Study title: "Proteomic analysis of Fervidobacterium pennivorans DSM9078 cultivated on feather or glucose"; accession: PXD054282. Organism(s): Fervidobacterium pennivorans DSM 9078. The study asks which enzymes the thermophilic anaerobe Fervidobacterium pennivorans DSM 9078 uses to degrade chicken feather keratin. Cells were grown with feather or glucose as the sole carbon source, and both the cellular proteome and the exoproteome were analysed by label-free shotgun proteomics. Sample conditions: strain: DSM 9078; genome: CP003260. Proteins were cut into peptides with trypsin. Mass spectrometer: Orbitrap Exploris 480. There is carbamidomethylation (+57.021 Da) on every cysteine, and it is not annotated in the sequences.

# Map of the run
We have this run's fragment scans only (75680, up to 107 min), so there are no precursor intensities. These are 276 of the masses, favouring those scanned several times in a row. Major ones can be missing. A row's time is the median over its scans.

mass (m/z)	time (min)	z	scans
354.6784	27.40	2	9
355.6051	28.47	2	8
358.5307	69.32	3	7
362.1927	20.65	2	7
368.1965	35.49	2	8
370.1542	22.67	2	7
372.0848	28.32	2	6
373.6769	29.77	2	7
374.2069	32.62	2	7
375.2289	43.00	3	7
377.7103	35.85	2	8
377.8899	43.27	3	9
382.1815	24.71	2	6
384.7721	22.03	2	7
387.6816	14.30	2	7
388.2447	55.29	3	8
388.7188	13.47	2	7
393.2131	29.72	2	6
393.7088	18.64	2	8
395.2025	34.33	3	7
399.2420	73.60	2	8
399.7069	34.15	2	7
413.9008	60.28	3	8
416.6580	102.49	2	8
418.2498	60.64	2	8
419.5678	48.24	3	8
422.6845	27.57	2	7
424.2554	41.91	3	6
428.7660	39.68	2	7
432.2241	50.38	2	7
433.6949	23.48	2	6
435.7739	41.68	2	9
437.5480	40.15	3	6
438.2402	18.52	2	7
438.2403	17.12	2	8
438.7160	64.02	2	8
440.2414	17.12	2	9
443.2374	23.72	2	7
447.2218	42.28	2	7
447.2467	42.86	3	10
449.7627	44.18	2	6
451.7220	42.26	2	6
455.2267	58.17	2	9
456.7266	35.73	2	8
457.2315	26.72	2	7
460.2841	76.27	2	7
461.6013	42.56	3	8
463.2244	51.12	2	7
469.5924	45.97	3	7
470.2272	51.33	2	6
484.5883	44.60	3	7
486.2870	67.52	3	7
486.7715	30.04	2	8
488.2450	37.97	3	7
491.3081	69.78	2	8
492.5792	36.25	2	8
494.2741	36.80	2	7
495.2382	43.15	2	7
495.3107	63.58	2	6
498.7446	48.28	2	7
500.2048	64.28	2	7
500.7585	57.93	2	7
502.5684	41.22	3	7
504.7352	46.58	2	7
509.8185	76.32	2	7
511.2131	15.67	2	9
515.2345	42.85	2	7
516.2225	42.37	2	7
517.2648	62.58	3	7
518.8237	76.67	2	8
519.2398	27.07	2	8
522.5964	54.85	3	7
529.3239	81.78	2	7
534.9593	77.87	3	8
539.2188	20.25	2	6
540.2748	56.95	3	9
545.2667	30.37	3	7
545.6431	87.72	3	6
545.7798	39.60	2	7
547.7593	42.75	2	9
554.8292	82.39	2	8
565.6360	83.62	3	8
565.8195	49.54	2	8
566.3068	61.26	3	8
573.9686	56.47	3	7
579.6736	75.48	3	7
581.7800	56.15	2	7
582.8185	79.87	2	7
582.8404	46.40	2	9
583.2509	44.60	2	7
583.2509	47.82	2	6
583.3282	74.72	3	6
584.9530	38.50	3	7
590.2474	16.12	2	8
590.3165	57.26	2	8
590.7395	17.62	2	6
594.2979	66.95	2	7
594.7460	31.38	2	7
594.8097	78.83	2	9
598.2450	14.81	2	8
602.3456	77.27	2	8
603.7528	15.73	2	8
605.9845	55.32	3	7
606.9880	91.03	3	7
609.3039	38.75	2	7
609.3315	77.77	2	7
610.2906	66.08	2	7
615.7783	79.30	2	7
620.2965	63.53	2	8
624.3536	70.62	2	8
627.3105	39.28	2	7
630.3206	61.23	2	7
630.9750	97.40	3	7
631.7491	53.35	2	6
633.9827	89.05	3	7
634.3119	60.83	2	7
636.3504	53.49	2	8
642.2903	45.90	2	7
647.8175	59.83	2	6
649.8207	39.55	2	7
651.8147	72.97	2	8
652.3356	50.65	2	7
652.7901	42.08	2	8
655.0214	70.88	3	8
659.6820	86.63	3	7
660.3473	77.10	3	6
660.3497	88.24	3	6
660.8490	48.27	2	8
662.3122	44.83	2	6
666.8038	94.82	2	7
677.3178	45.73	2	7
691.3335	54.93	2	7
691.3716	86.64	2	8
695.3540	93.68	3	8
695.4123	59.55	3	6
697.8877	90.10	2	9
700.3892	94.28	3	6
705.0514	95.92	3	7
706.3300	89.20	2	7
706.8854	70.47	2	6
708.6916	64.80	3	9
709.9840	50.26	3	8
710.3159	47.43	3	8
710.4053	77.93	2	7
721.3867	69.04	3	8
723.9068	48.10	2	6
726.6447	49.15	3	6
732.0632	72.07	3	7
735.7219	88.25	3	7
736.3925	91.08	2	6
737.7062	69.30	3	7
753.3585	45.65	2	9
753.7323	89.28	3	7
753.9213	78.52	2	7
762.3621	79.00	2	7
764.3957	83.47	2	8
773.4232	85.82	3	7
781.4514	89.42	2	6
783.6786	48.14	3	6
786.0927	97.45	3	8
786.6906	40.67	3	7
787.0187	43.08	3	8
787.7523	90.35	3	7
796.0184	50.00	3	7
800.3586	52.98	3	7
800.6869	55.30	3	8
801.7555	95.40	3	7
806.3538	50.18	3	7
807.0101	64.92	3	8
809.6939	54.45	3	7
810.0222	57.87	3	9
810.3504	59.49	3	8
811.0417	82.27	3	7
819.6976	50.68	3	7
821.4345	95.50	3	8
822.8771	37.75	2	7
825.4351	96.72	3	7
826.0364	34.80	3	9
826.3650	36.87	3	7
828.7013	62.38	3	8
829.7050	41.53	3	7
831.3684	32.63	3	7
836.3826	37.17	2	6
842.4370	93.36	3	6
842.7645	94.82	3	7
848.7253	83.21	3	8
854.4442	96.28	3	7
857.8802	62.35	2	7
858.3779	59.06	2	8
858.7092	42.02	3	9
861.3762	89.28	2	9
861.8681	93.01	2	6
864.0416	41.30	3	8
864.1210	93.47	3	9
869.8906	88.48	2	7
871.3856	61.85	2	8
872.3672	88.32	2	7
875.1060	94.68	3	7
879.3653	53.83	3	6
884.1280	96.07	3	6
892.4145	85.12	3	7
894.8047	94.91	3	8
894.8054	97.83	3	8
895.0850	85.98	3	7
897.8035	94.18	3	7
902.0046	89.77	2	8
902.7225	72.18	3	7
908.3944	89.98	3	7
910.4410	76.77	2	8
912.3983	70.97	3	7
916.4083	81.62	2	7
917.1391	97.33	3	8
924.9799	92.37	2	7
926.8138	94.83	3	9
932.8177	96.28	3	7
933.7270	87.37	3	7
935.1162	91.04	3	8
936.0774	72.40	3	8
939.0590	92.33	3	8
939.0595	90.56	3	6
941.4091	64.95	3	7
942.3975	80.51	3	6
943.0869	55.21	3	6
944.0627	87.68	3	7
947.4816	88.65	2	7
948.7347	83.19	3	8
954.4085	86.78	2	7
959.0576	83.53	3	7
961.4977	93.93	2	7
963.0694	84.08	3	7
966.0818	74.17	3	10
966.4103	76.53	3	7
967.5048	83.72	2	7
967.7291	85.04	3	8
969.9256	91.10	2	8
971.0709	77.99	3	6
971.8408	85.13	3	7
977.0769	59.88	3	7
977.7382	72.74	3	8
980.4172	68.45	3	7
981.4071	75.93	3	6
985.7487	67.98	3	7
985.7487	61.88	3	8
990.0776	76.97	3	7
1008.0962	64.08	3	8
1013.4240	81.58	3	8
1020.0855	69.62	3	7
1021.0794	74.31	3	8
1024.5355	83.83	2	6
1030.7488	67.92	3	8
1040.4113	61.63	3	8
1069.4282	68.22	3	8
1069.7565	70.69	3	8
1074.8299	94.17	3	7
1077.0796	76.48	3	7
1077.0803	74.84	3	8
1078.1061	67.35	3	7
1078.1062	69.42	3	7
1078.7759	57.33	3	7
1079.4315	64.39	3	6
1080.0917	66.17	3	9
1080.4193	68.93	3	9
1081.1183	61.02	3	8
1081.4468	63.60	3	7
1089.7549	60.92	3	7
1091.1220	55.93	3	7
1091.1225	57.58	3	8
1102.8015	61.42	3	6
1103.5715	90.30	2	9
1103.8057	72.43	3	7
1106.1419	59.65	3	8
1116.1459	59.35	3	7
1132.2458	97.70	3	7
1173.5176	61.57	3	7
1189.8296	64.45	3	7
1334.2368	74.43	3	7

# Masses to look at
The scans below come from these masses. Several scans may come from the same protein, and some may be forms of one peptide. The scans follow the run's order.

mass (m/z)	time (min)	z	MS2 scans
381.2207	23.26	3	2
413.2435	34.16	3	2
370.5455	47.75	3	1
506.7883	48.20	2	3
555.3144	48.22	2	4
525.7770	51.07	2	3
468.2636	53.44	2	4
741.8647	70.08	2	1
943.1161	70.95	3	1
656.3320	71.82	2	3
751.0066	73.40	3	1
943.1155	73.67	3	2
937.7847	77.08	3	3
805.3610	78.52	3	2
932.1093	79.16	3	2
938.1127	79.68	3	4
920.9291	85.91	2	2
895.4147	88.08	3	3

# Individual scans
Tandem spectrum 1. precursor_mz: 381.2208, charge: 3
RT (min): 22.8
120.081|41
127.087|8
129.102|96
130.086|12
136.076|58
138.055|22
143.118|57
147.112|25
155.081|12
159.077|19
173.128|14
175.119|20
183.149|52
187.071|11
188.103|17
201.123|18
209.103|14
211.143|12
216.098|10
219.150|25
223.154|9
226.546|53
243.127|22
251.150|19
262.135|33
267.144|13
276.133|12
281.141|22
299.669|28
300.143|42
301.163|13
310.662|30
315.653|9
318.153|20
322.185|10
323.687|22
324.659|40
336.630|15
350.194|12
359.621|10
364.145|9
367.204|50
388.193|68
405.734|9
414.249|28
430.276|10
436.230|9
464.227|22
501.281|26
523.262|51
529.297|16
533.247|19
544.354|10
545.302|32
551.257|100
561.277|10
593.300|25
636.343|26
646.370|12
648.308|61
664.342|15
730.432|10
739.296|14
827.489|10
Likeliest peptide: DAKPWQIRK (prob. 90%)
Marked peaks:
y1: 147.112
y4: 544.354
y5: 730.432
y6: 827.489
y6^2+: 414.249
b2: 187.071
y1-18: 129.102
y1-17: 130.086
y6-17^2+: 405.734
a2: 159.077

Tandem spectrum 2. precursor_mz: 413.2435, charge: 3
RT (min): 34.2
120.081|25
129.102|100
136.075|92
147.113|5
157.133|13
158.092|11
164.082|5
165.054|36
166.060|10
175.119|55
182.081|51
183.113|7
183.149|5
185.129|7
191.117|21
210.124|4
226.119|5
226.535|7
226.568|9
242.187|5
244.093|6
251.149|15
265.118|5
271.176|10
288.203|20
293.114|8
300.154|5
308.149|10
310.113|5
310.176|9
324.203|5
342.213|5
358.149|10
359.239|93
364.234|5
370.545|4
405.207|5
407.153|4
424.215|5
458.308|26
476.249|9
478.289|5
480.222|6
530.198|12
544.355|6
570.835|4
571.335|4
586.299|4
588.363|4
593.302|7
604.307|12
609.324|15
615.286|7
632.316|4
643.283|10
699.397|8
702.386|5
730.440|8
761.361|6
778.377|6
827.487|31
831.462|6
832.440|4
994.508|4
Likeliest peptide: PNAKPWQIRK (prob. 85%)
Marked peaks:
y1: 147.113
y4: 544.355
y5: 730.440
y6: 827.487
y7^2+: 478.289
y9^2+: 570.835
y1-18: 129.102
y9^2+ 13C: 571.335

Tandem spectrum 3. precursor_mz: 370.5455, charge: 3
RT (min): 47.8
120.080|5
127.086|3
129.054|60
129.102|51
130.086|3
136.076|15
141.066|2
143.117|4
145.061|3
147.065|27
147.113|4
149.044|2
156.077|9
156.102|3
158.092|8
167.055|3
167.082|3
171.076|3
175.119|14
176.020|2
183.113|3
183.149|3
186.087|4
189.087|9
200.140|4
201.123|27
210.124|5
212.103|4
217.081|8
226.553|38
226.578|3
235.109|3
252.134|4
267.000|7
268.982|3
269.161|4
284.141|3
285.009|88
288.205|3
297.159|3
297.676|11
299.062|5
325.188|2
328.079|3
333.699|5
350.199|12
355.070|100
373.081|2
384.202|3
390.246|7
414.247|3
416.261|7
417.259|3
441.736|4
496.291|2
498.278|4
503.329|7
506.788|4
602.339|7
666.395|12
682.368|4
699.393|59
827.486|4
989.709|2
Against scan 2, the neutral mass is about 128.09 Da lighter. Moved by the same mass, divided by the ion's charge: that scan's y4 to 416.261 (y3 here), y5 to 602.339 (y4 here), y6 to 699.393 (y5 here), y7^2+ to 414.247 (y6^2+ here), y9^2+ to 506.788 (y8^2+ here).
Likeliest peptide: PNAKPWQIR (prob. 99%)
Marked peaks:
y1: 175.119
y2: 288.205
y3: 416.261
y4: 602.339
y5: 699.393
y5^2+: 350.199
y6: 827.486
y6^2+: 414.247
y8^2+: 506.788
b2: 212.103
y1-17: 158.092
y5-17: 682.368
y8-17^2+: 498.278

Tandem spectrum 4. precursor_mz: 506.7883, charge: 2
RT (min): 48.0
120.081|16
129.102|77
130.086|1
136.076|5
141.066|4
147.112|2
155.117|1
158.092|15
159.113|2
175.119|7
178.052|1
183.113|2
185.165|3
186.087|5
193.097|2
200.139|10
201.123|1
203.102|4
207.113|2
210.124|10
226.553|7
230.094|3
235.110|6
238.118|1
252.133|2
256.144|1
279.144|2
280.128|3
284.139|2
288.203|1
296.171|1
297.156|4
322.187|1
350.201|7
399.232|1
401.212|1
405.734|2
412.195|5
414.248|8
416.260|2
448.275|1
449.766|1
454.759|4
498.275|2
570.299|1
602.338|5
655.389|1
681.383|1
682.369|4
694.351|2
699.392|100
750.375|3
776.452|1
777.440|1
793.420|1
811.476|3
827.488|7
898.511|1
Relative to scan 3, this peptide measures about 97.05 Da lighter. Recurring here: scan 3's y1, y2, y3, y4, y5, y5^2+, y6 and y6^2+.
Likeliest peptide: NAKPWQIR (prob. 99%)
Marked peaks:
y1: 175.119
y2: 288.203
y3: 416.260
y4: 602.338
y5: 699.392
y5^2+: 350.201
y6: 827.488
y6^2+: 414.248
y7^2+: 449.766
b2: 186.087
y3-17: 399.232
y5-17: 682.369
y6-17^2+: 405.734
b3-18: 296.171
b3-17: 297.156
a2: 158.092
p-17^2+: 498.275
internal AK: 200.139
internal PW-28: 256.144
internal PW: 284.139
internal PWQ: 412.195

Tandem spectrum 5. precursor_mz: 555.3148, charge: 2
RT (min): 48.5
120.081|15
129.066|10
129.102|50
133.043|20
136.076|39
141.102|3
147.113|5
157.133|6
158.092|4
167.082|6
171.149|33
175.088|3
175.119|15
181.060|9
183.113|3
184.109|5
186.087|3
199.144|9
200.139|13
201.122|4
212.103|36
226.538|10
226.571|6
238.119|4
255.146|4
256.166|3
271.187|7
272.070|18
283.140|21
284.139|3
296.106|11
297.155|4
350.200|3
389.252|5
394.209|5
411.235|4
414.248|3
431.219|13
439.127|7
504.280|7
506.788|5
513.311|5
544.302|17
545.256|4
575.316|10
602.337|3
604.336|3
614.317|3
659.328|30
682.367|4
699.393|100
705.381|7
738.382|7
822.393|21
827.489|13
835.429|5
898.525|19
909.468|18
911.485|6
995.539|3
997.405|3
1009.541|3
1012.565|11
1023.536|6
The same neutral mass as scan 3, in a different charge state. The peaks in common include scan 3's b2, y1, y4, y5, y5^2+, y6, y6^2+ and y8^2+.
Likeliest peptide: PNAKPWQIR (prob. 99%)
Marked peaks:
y1: 175.119
y4: 602.337
y5: 699.393
y5^2+: 350.200
y6: 827.489
y6^2+: 414.248
y7: 898.525
y8: 1012.565
y8^2+: 506.788
b2: 212.103
b3: 283.140
b4: 411.235
y1-17: 158.092
y5-17: 682.367
y8-17: 995.539
b4-17: 394.209
a2: 184.109
a3: 255.146

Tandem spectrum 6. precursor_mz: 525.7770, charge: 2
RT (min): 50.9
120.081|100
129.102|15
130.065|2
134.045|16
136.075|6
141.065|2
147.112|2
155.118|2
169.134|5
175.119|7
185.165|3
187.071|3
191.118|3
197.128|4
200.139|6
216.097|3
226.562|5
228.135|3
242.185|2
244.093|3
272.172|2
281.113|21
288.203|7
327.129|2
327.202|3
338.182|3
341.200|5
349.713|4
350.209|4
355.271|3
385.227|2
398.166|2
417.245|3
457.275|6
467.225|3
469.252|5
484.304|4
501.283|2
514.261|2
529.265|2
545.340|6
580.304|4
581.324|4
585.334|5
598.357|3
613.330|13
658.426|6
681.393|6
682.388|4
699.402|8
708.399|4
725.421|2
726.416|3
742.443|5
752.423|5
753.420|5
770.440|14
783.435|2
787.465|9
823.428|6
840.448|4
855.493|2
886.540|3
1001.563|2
Likeliest peptide: KLLENTAFD (prob. 99%)
Marked peaks:
y1: 134.045
y2: 281.113
b2: 242.185
b3: 355.271
b4: 484.304
b5: 598.357
b6: 699.402
b6^2+: 350.209
b7: 770.440
b5-17: 581.324
b6-18: 681.393
b6-17: 682.388
b6-18^2+: 341.200
b7-18: 752.423
b7-17: 753.420
a7: 742.443
internal NT: 216.097
internal EN: 244.093
imm F: 120.081

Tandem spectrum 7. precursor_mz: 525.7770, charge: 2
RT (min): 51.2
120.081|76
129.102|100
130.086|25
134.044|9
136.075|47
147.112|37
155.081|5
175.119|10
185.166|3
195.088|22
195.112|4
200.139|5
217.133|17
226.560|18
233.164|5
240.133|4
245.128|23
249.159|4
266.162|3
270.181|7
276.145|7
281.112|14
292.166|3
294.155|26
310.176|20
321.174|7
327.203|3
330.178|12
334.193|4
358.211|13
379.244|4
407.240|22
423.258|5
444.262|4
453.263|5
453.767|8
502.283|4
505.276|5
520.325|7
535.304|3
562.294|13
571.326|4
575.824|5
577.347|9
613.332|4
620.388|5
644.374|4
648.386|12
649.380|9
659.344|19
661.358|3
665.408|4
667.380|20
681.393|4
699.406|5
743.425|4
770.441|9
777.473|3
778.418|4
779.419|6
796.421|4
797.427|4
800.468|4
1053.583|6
Likeliest peptide: KLLENTAFD (prob. 50%)
Marked peaks:
y1: 134.044
y2: 281.112
b6: 699.406
b7: 770.441
b6-18: 681.393
imm F: 120.081

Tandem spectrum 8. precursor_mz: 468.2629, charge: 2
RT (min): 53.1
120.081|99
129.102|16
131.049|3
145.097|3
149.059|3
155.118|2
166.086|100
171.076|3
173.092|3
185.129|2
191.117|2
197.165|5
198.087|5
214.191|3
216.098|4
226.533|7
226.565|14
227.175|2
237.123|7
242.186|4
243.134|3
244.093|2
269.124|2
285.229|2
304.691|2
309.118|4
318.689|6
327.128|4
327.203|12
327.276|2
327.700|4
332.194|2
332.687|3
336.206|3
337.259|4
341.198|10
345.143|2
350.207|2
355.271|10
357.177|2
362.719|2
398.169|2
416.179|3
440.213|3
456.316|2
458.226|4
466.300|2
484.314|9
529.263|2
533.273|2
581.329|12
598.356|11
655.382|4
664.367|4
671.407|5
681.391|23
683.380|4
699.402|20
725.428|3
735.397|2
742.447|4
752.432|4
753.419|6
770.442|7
Against scan 6, the neutral mass is about 115.03 Da lighter. The peaks in common include that scan's b2, b3, b4, b5, b6, b6^2+ and b7. Moved by the same mass: scan 6's y2 to 166.086 (y1 here).
Likeliest peptide: KLLENTAF (prob. 99%)
Marked peaks:
y1: 166.086
y2: 237.123
b2: 242.186
b3: 355.271
b4: 484.314
b5: 598.356
b6: 699.402
b6^2+: 350.207
b7: 770.442
b3-18: 337.259
b4-18: 466.300
b5-17: 581.329
b6-18: 681.391
b6-18^2+: 341.198
b7-18: 752.432
b7-17: 753.419
a2: 214.191
a3: 327.276
a4: 456.316
a6: 671.407
a7: 742.447
internal TA-28: 145.097
internal TA: 173.092
internal NT-18: 198.087
internal NT: 216.098
internal LL: 227.175
internal LE: 243.134
internal EN: 244.093
internal ENT-18: 327.128
internal ENT: 345.143
internal LEN: 357.177
internal ENTA: 416.179
internal LENT: 458.226
imm F: 120.081

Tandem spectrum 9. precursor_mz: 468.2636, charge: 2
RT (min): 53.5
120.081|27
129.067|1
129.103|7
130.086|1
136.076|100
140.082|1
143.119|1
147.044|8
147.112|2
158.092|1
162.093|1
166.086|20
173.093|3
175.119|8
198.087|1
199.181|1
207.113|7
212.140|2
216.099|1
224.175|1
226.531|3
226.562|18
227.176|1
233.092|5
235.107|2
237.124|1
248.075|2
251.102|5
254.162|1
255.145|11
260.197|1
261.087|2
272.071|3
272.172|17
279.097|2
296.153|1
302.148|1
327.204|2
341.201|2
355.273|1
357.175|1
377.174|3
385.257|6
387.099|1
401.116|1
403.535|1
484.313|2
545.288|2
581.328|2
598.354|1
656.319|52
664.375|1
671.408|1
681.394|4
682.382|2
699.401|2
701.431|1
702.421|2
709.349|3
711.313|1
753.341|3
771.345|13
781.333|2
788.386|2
Same precursor as scan 8 and at about the same time. Shared peaks include scan 8's b3, b4, b5, b6, y1 and y2.
Likeliest peptide: KLLENTAF (prob. 80%)
Marked peaks:
y1: 166.086
y2: 237.124
b3: 355.273
b4: 484.313
b5: 598.354
b6: 699.401
b2-18: 224.175
b5-17: 581.328
b6-18: 681.394
b6-17: 682.382
b6-18^2+: 341.201
a6: 671.408
imm F: 120.081

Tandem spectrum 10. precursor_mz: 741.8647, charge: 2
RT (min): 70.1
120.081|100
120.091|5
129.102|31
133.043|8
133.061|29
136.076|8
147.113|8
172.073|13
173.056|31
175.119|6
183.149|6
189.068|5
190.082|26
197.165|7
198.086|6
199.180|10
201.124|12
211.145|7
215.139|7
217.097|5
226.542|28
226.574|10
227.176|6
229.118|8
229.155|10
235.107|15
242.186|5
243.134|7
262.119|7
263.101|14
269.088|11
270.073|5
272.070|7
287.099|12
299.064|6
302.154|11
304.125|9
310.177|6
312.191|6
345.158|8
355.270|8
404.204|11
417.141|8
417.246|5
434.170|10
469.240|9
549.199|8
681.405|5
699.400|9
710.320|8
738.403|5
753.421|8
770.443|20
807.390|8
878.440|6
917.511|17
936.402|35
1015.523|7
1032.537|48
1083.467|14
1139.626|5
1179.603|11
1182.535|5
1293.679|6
Against scan 6, the neutral mass is about 432.18 Da heavier. Recurring here: that scan's b2, b3, b6 and b7.
Likeliest peptide: KLLENTAFDFNGN (prob. 99%)
Marked peaks:
y1: 133.061
y2: 190.082
y3: 304.125
b2: 242.186
b3: 355.270
b6: 699.400
b7: 770.443
b8: 917.511
b9: 1032.537
b10: 1179.603
y2-18: 172.073
y2-17: 173.056
y3-17: 287.099
y4-17: 434.170
y5-17: 549.199
b7-17: 753.421
internal LL-28: 199.180
internal LE-28: 215.139
internal LL: 227.176
internal FD-28: 235.107
internal LE: 243.134
internal FN: 262.119
internal FD: 263.101
imm F: 120.081

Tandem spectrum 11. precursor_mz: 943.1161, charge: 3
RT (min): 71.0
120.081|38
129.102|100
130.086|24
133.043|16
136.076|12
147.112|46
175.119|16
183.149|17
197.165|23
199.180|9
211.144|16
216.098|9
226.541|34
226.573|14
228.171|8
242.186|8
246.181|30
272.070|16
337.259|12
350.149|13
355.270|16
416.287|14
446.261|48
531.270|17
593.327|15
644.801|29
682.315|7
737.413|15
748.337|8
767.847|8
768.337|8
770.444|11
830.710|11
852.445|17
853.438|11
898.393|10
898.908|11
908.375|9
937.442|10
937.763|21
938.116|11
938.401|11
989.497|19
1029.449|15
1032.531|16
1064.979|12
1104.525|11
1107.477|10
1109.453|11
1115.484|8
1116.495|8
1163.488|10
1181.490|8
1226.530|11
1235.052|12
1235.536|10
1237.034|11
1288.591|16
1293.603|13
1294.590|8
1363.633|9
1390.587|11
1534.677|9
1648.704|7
Compared with scan 10, the neutral mass is about 1344.61 Da heavier. The peaks in common include scan 10's b2, b3, b7 and b9. Moved by the same mass: scan 10's y2 to 1534.677 (y14 here), y3 to 1648.704 (y15 here).
Likeliest peptide: KLLENTAFDFNGNGW(+15.99)DHDTGYGLVK (prob. 75%)
Marked peaks:
y1: 147.112
y2: 246.181
y4: 416.287
y7: 737.413
y8: 852.445
y9: 989.497
y10: 1104.525
y12: 1363.633
y12^2+: 682.315
y14: 1534.677
y14^2+: 767.847
y15: 1648.704
y16^2+: 898.393
y18^2+: 1029.449
y19^2+: 1064.979
y20^2+: 1115.484
y22^2+: 1237.034
y23^2+: 1293.603
b2: 242.186
b3: 355.270
b7: 770.444
b9: 1032.531
b22^2+: 1235.052
y1-18: 129.102
y1-17: 130.086
y2-18: 228.171
y11-18: 1288.591
y11-18^2+: 644.801
b3-18: 337.259
b20-17^2+: 1116.495
b22-17^2+: 1226.530
p-17^3+: 937.442
internal NT: 216.098
imm F: 120.081
imm Y: 136.076

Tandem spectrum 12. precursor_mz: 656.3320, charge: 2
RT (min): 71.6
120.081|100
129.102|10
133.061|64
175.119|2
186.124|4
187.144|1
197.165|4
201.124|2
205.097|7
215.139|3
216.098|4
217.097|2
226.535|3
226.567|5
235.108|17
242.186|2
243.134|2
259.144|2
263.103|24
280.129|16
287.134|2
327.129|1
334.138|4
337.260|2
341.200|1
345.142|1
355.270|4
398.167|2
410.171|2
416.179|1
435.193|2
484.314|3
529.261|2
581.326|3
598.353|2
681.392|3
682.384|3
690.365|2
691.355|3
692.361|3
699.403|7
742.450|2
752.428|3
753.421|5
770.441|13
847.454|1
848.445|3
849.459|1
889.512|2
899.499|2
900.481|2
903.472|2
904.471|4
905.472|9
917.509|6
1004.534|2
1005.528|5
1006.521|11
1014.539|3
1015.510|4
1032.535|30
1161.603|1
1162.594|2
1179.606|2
Relative to scan 10, this peptide measures about 171.07 Da lighter. Recurring here: that scan's b2, b3, b6, b7, b8, b9, b10 and y1.
Likeliest peptide: KLLENTAFDFN (prob. 99%)
Marked peaks:
y1: 133.061
y2: 280.129
b2: 242.186
b3: 355.270
b4: 484.314
b5: 598.353
b6: 699.403
b7: 770.441
b8: 917.509
b9: 1032.535
b10: 1179.606
y2-17: 263.103
b3-18: 337.260
b5-17: 581.326
b6-18: 681.392
b6-18^2+: 341.200
b7-18: 752.428
b7-17: 753.421
b8-18: 899.499
b8-17: 900.481
b9-17: 1015.510
b10-18: 1161.603
a7: 742.450
a8: 889.512
a9: 1004.534
internal LE-28: 215.139
internal NT: 216.098
internal LE: 243.134
internal NTA: 287.134
internal ENT-18: 327.129
internal AFD: 334.138
internal ENT: 345.142
internal FDF: 410.171
internal ENTA: 416.179
imm F: 120.081

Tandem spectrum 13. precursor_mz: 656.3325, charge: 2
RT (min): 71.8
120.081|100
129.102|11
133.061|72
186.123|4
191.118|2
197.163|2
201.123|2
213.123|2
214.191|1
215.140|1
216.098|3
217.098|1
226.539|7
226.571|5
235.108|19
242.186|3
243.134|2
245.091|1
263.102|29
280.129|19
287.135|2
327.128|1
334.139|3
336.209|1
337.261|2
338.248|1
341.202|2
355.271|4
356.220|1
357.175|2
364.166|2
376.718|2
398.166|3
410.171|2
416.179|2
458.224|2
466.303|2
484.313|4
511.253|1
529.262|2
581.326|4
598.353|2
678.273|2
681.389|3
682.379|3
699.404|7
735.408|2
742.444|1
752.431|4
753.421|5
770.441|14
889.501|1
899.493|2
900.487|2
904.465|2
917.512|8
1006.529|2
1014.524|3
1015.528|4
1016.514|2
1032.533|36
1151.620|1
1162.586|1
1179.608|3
Same precursor as scan 12 and at about the same time. Recurring here: that scan's b5, b6, b7, b8, b9, b10, y1 and y2.
Likeliest peptide: KLLENTAFDFN (prob. 99%)
Marked peaks:
y1: 133.061
y2: 280.129
b2: 242.186
b3: 355.271
b4: 484.313
b5: 598.353
b6: 699.404
b7: 770.441
b8: 917.512
b9: 1032.533
b10: 1179.608
y2-17: 263.102
b3-18: 337.261
b3-17: 338.248
b4-18: 466.303
b5-17: 581.326
b6-18: 681.389
b6-17: 682.379
b6-18^2+: 341.202
b7-18: 752.431
b7-17: 753.421
b7-18^2+: 376.718
b8-18: 899.493
b8-17: 900.487
b9-18: 1014.524
b10-17: 1162.586
a2: 214.191
a7: 742.444
internal LE-28: 215.140
internal NT: 216.098
internal LE: 243.134
internal NTA: 287.135
internal AFD: 334.139
internal LLE: 356.220
internal LEN: 357.175
internal FDF: 410.171
internal ENTA: 416.179
internal LENT: 458.224
imm F: 120.081

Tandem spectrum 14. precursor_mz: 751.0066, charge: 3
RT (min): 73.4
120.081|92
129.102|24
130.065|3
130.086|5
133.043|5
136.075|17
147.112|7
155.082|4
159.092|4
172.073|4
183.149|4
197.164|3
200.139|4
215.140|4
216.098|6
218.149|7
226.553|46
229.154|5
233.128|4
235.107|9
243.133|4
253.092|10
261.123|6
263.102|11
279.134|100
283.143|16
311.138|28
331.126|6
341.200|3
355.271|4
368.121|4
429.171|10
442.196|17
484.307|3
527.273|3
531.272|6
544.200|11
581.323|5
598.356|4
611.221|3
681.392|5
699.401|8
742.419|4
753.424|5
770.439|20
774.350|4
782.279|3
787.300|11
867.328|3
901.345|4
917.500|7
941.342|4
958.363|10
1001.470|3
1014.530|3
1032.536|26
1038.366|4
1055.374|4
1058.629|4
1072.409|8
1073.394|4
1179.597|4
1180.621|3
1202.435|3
Against scan 10, the neutral mass is about 768.28 Da heavier. The peaks in common include scan 10's b3, b6, b7, b8, b9 and b10. Moved by the same mass: scan 10's y1 to 901.345 (y8 here), y2 to 958.363 (y9 here), y3 to 1072.409 (y10 here).
Likeliest peptide: KLLENTAFDFNGNGWDHDTG (prob. 99%)
Marked peaks:
y4: 429.171
y5: 544.200
y7: 787.300
y8: 901.345
y9: 958.363
y10: 1072.409
b3: 355.271
b4: 484.307
b5: 598.356
b6: 699.401
b7: 770.439
b8: 917.500
b9: 1032.536
b10: 1179.597
y9-17: 941.342
y10-17: 1055.374
y11-17: 1202.435
b5-17: 581.323
b6-18: 681.392
b6-18^2+: 341.200
b9-18: 1014.530
internal DHD: 368.121
imm F: 120.081
imm W: 159.092

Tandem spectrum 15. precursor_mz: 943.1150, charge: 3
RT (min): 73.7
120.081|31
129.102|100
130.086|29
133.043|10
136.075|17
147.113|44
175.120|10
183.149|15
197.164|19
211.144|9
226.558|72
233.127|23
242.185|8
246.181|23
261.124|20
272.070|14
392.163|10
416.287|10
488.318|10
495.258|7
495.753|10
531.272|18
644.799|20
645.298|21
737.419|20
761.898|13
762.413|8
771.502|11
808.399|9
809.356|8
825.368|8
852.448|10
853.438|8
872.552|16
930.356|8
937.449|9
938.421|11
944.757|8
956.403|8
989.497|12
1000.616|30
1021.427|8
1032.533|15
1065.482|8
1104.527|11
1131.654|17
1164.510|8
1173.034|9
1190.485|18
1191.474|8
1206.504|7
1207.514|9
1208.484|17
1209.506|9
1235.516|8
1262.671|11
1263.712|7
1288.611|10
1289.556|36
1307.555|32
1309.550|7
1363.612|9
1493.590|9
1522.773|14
Likeliest peptide: KLLENTAFDFNGNGW(+15.99)DHDTGYGLVK (prob. 40%)
Marked peaks:
y1: 147.113
y2: 246.181
y4: 416.287
y7: 737.419
y8: 852.448
y9: 989.497
y9^2+: 495.258
y10: 1104.527
y12: 1363.612
b2: 242.185
b9: 1032.533
y1-18: 129.102
y1-17: 130.086
y11-18: 1288.611
y11-17: 1289.556
y11-18^2+: 644.799
y11-17^2+: 645.298
p-17^3+: 937.449
imm F: 120.081
imm Y: 136.075

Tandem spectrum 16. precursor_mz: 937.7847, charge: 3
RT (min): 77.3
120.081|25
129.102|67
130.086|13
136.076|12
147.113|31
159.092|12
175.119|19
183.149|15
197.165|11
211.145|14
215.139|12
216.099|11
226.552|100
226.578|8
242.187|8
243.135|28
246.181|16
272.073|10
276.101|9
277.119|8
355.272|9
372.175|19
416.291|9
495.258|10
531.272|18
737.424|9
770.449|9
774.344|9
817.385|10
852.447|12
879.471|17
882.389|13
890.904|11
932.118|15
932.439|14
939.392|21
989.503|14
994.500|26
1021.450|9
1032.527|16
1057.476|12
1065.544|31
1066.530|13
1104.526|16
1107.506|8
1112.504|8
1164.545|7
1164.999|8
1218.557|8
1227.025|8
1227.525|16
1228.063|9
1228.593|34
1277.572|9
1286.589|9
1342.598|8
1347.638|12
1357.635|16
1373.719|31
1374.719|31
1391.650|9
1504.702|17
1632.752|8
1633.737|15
Relative to scan 14, the neutral mass is about 560.33 Da heavier. Recurring here: that scan's b3, b7 and b9. Moved by the same mass: scan 14's y4 to 989.503 (y9 here), y5 to 1104.526 (y10 here), y7 to 1347.638 (y12 here), y10 to 1632.752 (y15 here).
Likeliest peptide: KLLENTAFDFNGNGWDHDTGYGLVK (prob. 99%)
Marked peaks:
y1: 147.113
y2: 246.181
y4: 416.291
y7: 737.424
y8: 852.447
y9: 989.503
y9^2+: 495.258
y10: 1104.526
y12: 1347.638
y15: 1632.752
y18^2+: 1021.450
y20^2+: 1107.506
b2: 242.187
b3: 355.272
b7: 770.449
b9: 1032.527
b22^2+: 1227.025
y1-18: 129.102
y1-17: 130.086
y17-17^2+: 939.392
b14-17: 1504.702
p-17^3+: 932.118
imm F: 120.081
imm Y: 136.076
imm W: 159.092
b22^2+ 13C: 1227.525

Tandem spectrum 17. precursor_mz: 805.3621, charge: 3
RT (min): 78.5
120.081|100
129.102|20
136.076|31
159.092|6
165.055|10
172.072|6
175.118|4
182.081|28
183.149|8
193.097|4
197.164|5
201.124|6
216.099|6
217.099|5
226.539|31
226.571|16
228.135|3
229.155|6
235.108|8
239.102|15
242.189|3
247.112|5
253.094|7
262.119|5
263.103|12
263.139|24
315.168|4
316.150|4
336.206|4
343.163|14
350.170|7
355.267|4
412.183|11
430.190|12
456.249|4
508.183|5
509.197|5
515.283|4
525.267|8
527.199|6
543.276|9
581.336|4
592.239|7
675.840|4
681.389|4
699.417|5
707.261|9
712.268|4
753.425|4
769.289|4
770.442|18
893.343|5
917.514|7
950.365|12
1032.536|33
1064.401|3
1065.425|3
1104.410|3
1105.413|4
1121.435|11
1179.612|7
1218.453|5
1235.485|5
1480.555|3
Against scan 14, this peptide measures about 163.07 Da heavier. The peaks in common include that scan's b3, b6, b7, b8, b9 and b10. Shifted by that mass: that scan's y4 to 592.239 (y5 here), y5 to 707.261 (y6 here), y7 to 950.365 (y8 here), y8 to 1064.401 (y9 here), y9 to 1121.435 (y10 here).
Likeliest peptide: KLLENTAFDFNGNGWDHDTGY (prob. 99%)
Marked peaks:
y1: 182.081
y2: 239.102
y5: 592.239
y6: 707.261
y7: 893.343
y8: 950.365
y9: 1064.401
y10: 1121.435
y11: 1235.485
b2: 242.189
b3: 355.267
b6: 699.417
b7: 770.442
b8: 917.514
b9: 1032.536
b10: 1179.612
b12^2+: 675.840
y10-17: 1104.410
y11-17: 1218.453
y13-17: 1480.555
b5-17: 581.336
b6-18: 681.389
b7-17: 753.425
internal NG: 172.072
internal NT: 216.099
internal FD-28: 235.108
internal DH: 253.094
internal FN: 262.119
internal FD: 263.103
imm F: 120.081
imm Y: 136.076
imm W: 159.092
y10-17 13C: 1105.413

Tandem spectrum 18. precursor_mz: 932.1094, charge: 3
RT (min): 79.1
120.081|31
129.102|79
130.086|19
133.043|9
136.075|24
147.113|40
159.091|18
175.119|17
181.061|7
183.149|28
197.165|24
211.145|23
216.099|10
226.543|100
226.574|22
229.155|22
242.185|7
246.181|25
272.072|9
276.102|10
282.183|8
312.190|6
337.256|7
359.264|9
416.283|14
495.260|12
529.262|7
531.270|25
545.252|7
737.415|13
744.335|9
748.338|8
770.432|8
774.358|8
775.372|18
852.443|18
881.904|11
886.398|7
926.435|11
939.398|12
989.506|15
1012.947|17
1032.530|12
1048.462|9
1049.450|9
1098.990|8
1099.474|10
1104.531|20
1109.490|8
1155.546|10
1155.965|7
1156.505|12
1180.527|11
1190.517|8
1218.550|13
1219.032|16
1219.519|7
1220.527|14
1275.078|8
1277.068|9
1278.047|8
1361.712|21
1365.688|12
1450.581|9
Likeliest peptide: KLLENTAFDFN(-17.03)GNGWDHDTGYGLVK (prob. 35%); alternatively KLLENTAFDFNGN(-17.03)GWDHDTGYGLVK (prob. 35%)
Marked peaks (best match):
y1: 147.113
y2: 246.181
y3: 359.264
y4: 416.283
y7: 737.415
y8: 852.443
y9: 989.506
y9^2+: 495.260
y10: 1104.531
y16^2+: 881.904
y17^2+: 939.398
y18^2+: 1012.947
y19^2+: 1048.462
y20^2+: 1098.990
y22^2+: 1220.527
y23^2+: 1277.068
b2: 242.185
b7: 770.432
b9: 1032.530
b22^2+: 1218.550
b23^2+: 1275.078
y1-18: 129.102
y1-17: 130.086
y2-17: 229.155
b3-18: 337.256
b14-17^2+: 744.335
b20-18^2+: 1099.474
p-17^3+: 926.435
internal NT: 216.099
imm F: 120.081
imm Y: 136.075
imm W: 159.091

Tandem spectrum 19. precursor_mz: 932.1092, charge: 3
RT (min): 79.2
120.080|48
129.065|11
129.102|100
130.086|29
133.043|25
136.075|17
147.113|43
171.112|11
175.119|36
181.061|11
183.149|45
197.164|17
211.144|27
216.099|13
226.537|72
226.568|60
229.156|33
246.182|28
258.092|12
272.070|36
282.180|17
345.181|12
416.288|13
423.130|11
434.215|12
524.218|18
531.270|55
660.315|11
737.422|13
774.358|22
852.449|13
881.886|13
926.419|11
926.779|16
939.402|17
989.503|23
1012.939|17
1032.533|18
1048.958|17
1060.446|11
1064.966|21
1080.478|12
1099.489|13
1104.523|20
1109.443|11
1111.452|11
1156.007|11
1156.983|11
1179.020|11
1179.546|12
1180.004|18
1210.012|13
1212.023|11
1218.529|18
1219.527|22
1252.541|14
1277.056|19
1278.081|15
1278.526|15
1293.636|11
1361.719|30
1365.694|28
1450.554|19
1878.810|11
Against scan 16, the neutral mass is about 17.03 Da lighter. The peaks in common include that scan's b9, y1, y2, y4, y7, y8, y9 and y10. Moved by the same mass, divided by the ion's charge: that scan's b22^2+ to 1218.529, y18^2+ to 1012.939.
Likeliest peptide: KLLENTAFDFNGN(-17.03)GWDHDTGYGLVK (prob. 60%); alternatively KLLENTAFDFN(-17.03)GNGWDHDTGYGLVK (prob. 10%)
Marked peaks (best match):
y1: 147.113
y2: 246.182
y4: 416.288
y7: 737.422
y8: 852.449
y9: 989.503
y10: 1104.523
y16^2+: 881.886
y17^2+: 939.402
y18^2+: 1012.939
y21^2+: 1156.007
y23^2+: 1277.056
b9: 1032.533
b11: 1293.636
b22^2+: 1218.529
y1-18: 129.102
y1-17: 130.086
y2-17: 229.156
y22-17^2+: 1212.023
b20-18^2+: 1099.489
b22-17^2+: 1210.012
p-17^3+: 926.419
imm F: 120.080
imm Y: 136.075

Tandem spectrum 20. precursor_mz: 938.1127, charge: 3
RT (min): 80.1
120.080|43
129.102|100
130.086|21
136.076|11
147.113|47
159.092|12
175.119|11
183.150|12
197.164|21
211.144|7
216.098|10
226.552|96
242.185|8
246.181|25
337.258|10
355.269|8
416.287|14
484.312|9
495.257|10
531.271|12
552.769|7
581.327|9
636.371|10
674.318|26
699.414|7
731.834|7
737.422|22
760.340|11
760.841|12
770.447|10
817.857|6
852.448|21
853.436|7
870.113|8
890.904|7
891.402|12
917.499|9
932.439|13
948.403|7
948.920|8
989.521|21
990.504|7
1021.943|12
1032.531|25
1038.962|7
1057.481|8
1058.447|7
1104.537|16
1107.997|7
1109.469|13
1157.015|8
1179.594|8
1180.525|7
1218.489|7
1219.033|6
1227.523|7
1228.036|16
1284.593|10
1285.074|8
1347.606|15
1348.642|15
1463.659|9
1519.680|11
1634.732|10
Relative to scan 16, this peptide measures about 0.98 Da heavier. Recurring here: that scan's y1, y2, y4, y7, y8, y9, y9^2+ and y10. Moved by the same mass, divided by the ion's charge: that scan's b22^2+ to 1227.523, y18^2+ to 1021.943, y20^2+ to 1107.997.
Likeliest peptide: KLLENTAFDFNGN(+0.98)GWDHDTGYGLVK (prob. 98%)
Marked peaks:
y1: 147.113
y2: 246.181
y4: 416.287
y6: 636.371
y7: 737.422
y8: 852.448
y9: 989.521
y9^2+: 495.257
y10: 1104.537
y10^2+: 552.769
y12: 1347.606
y12^2+: 674.318
y13^2+: 731.834
y14: 1519.680
y14^2+: 760.340
y16^2+: 890.904
y17^2+: 948.403
y18^2+: 1021.943
y19^2+: 1057.481
y20^2+: 1107.997
b2: 242.185
b3: 355.269
b4: 484.312
b6: 699.414
b7: 770.447
b8: 917.499
b9: 1032.531
b10: 1179.594
b22^2+: 1227.523
y1-18: 129.102
y1-17: 130.086
b3-18: 337.258
b5-17: 581.327
b22-17^2+: 1219.033
p-17^3+: 932.439
internal NT: 216.098
imm F: 120.080
imm Y: 136.076
imm W: 159.092
y14^2+ 13C: 760.841
y16^2+ 13C: 891.402
b22^2+ 13C: 1228.036

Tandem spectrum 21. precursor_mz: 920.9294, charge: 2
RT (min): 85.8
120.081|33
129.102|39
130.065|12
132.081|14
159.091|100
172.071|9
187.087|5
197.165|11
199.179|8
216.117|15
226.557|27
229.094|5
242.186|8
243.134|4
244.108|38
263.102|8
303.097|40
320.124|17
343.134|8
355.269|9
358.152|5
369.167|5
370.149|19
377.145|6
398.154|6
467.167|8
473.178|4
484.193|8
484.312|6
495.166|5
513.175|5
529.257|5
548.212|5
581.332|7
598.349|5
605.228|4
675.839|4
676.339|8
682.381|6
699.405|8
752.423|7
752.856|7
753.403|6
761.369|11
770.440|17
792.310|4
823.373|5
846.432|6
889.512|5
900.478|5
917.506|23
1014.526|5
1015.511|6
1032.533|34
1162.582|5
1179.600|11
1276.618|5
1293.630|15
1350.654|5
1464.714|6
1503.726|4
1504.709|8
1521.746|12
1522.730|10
Compared with scan 10, this peptide measures about 358.13 Da heavier. Shared peaks include that scan's b2, b3, b6, b7, b8, b9 and b10. Shifted by that mass: that scan's y2 to 548.212 (y5 here).
Likeliest peptide: KLLENTAFDFNGNGWD (prob. 99%)
Marked peaks:
y2: 320.124
y3: 377.145
y5: 548.212
b2: 242.186
b3: 355.269
b4: 484.312
b5: 598.349
b6: 699.405
b7: 770.440
b8: 917.506
b9: 1032.533
b10: 1179.600
b11: 1293.630
b12: 1350.654
b12^2+: 675.839
b13: 1464.714
b14: 1521.746
b14^2+: 761.369
y4-18: 473.178
b5-17: 581.332
b6-17: 682.381
b7-18: 752.423
b7-17: 753.403
b8-17: 900.478
b9-18: 1014.526
b9-17: 1015.511
b10-17: 1162.582
b11-17: 1276.618
b14-18: 1503.726
b14-17: 1504.709
b14-17^2+: 752.856
a8: 889.512
internal NG: 172.071
internal GNG: 229.094
internal LE: 243.134
internal GW: 244.108
internal FD: 263.102
internal NGNG: 343.134
internal NGW: 358.152
imm F: 120.081
imm W: 159.091

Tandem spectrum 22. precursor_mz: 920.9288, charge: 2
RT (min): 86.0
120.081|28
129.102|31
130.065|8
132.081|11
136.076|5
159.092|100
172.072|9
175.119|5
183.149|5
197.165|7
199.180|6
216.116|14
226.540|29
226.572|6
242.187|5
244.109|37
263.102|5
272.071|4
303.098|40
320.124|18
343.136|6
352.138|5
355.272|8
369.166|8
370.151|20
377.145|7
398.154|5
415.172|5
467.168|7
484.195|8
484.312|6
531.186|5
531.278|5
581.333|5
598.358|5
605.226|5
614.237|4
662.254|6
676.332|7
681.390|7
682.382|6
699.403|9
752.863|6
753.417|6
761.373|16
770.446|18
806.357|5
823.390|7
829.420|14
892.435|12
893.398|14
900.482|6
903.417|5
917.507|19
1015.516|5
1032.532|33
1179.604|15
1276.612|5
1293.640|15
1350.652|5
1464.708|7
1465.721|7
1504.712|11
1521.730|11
The same precursor as scan 21 and at about the same time. Shared peaks include scan 21's b9, b10, b11, b13, b14, b14^2+, y2 and y3.
Likeliest peptide: KLLENTAFDFNGNGWD (prob. 99%)
Marked peaks:
y2: 320.124
y3: 377.145
y6: 662.254
b2: 242.187
b3: 355.272
b4: 484.312
b5: 598.358
b6: 699.403
b7: 770.446
b8: 917.507
b9: 1032.532
b10: 1179.604
b11: 1293.640
b13: 1464.708
b14: 1521.730
b14^2+: 761.373
y5-17: 531.186
b5-17: 581.333
b6-18: 681.390
b6-17: 682.382
b7-17: 753.417
b8-17: 900.482
b9-17: 1015.516
b11-17: 1276.612
b14-17: 1504.712
b14-17^2+: 752.863
internal NG: 172.072
internal GW: 244.109
internal FD: 263.102
internal NGNG: 343.136
internal GNGW: 415.172
imm F: 120.081
imm W: 159.092
b13 13C: 1465.721

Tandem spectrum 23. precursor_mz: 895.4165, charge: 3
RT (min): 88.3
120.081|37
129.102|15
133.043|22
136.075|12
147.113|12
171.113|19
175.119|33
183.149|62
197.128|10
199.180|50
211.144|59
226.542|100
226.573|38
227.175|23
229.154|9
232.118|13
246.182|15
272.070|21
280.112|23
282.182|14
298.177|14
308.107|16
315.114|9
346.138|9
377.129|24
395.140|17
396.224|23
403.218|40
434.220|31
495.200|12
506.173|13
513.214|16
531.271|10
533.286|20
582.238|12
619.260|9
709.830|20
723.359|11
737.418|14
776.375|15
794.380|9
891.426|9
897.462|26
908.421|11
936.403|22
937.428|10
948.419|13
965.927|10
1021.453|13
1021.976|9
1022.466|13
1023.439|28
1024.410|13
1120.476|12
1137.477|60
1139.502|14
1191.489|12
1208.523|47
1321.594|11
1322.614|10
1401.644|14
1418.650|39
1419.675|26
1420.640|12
Likeliest peptide: LLENTAFDFN(+0.98)GNGWDHDTGYGLVK (prob. 20%); alternatively LLENTAFDFNGN(+0.98)GWDHDTGYGLVK (prob. 20%); alternatively LLEN(+0.98)TAFDFNGNGWDHDTGYGLVK (prob. 10%); alternatively LLENTAFDFNGNGWDHDTGYGLVK as its M+1 isotope (prob. 5%)
Marked peaks (best match):
y1: 147.113
y2: 246.182
y7: 737.418
y17^2+: 948.419
b2: 227.175
y1-18: 129.102
y2-17: 229.154
a2: 199.180
imm F: 120.081
imm Y: 136.075

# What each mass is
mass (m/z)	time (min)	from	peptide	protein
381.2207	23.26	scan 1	DAKPWQIRK	fls (or a close relative)
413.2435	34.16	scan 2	PNAKPWQIRK	fls
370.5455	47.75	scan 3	PNAKPWQIR	fls
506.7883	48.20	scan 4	NAKPWQIR	fls
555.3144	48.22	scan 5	PNAKPWQIR	fls
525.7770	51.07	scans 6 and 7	KLLENTAFD	fls
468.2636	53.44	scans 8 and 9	KLLENTAF	fls
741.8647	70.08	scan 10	KLLENTAFDFNGN	fls
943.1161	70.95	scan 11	KLLENTAFDFNGNGW(+15.99)DHDTGYGLVK (uncertain)	fls, if the peptide is right
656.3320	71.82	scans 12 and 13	KLLENTAFDFN	fls
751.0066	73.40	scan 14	KLLENTAFDFNGNGWDHDTG	fls
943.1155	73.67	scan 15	KLLENTAFDFNGNGW(+15.99)DHDTGYGLVK (only a guess)	fls, if the peptide is right
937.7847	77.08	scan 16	KLLENTAFDFNGNGWDHDTGYGLVK	fls
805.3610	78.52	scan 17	KLLENTAFDFNGNGWDHDTGY	fls
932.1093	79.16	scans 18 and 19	KLLENTAFDFNGN(-17.03)GWDHDTGYGLVK (uncertain)	fls, if the peptide is right
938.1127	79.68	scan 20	KLLENTAFDFNGN(+0.98)GWDHDTGYGLVK	fls
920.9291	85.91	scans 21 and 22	KLLENTAFDFNGNGWD	fls
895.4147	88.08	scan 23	LLENTAFDFN(+0.98)GNGWDHDTGYGLVK (only a guess)	fls, if the peptide is right

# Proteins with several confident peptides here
- Scans 1, 2, 3, 4, 5, 6, 8, 10, 12, 13, 14, 16, 17, 20, 21 and 22: 12 peptides of Fervidolysin (fls, Q93LQ6). These scans cover residues 427-460 of its 699 residues. 1 of the peptides could also come from a close relative. Scans 7, 9, 11, 15, 18, 19 and 23 may belong here too.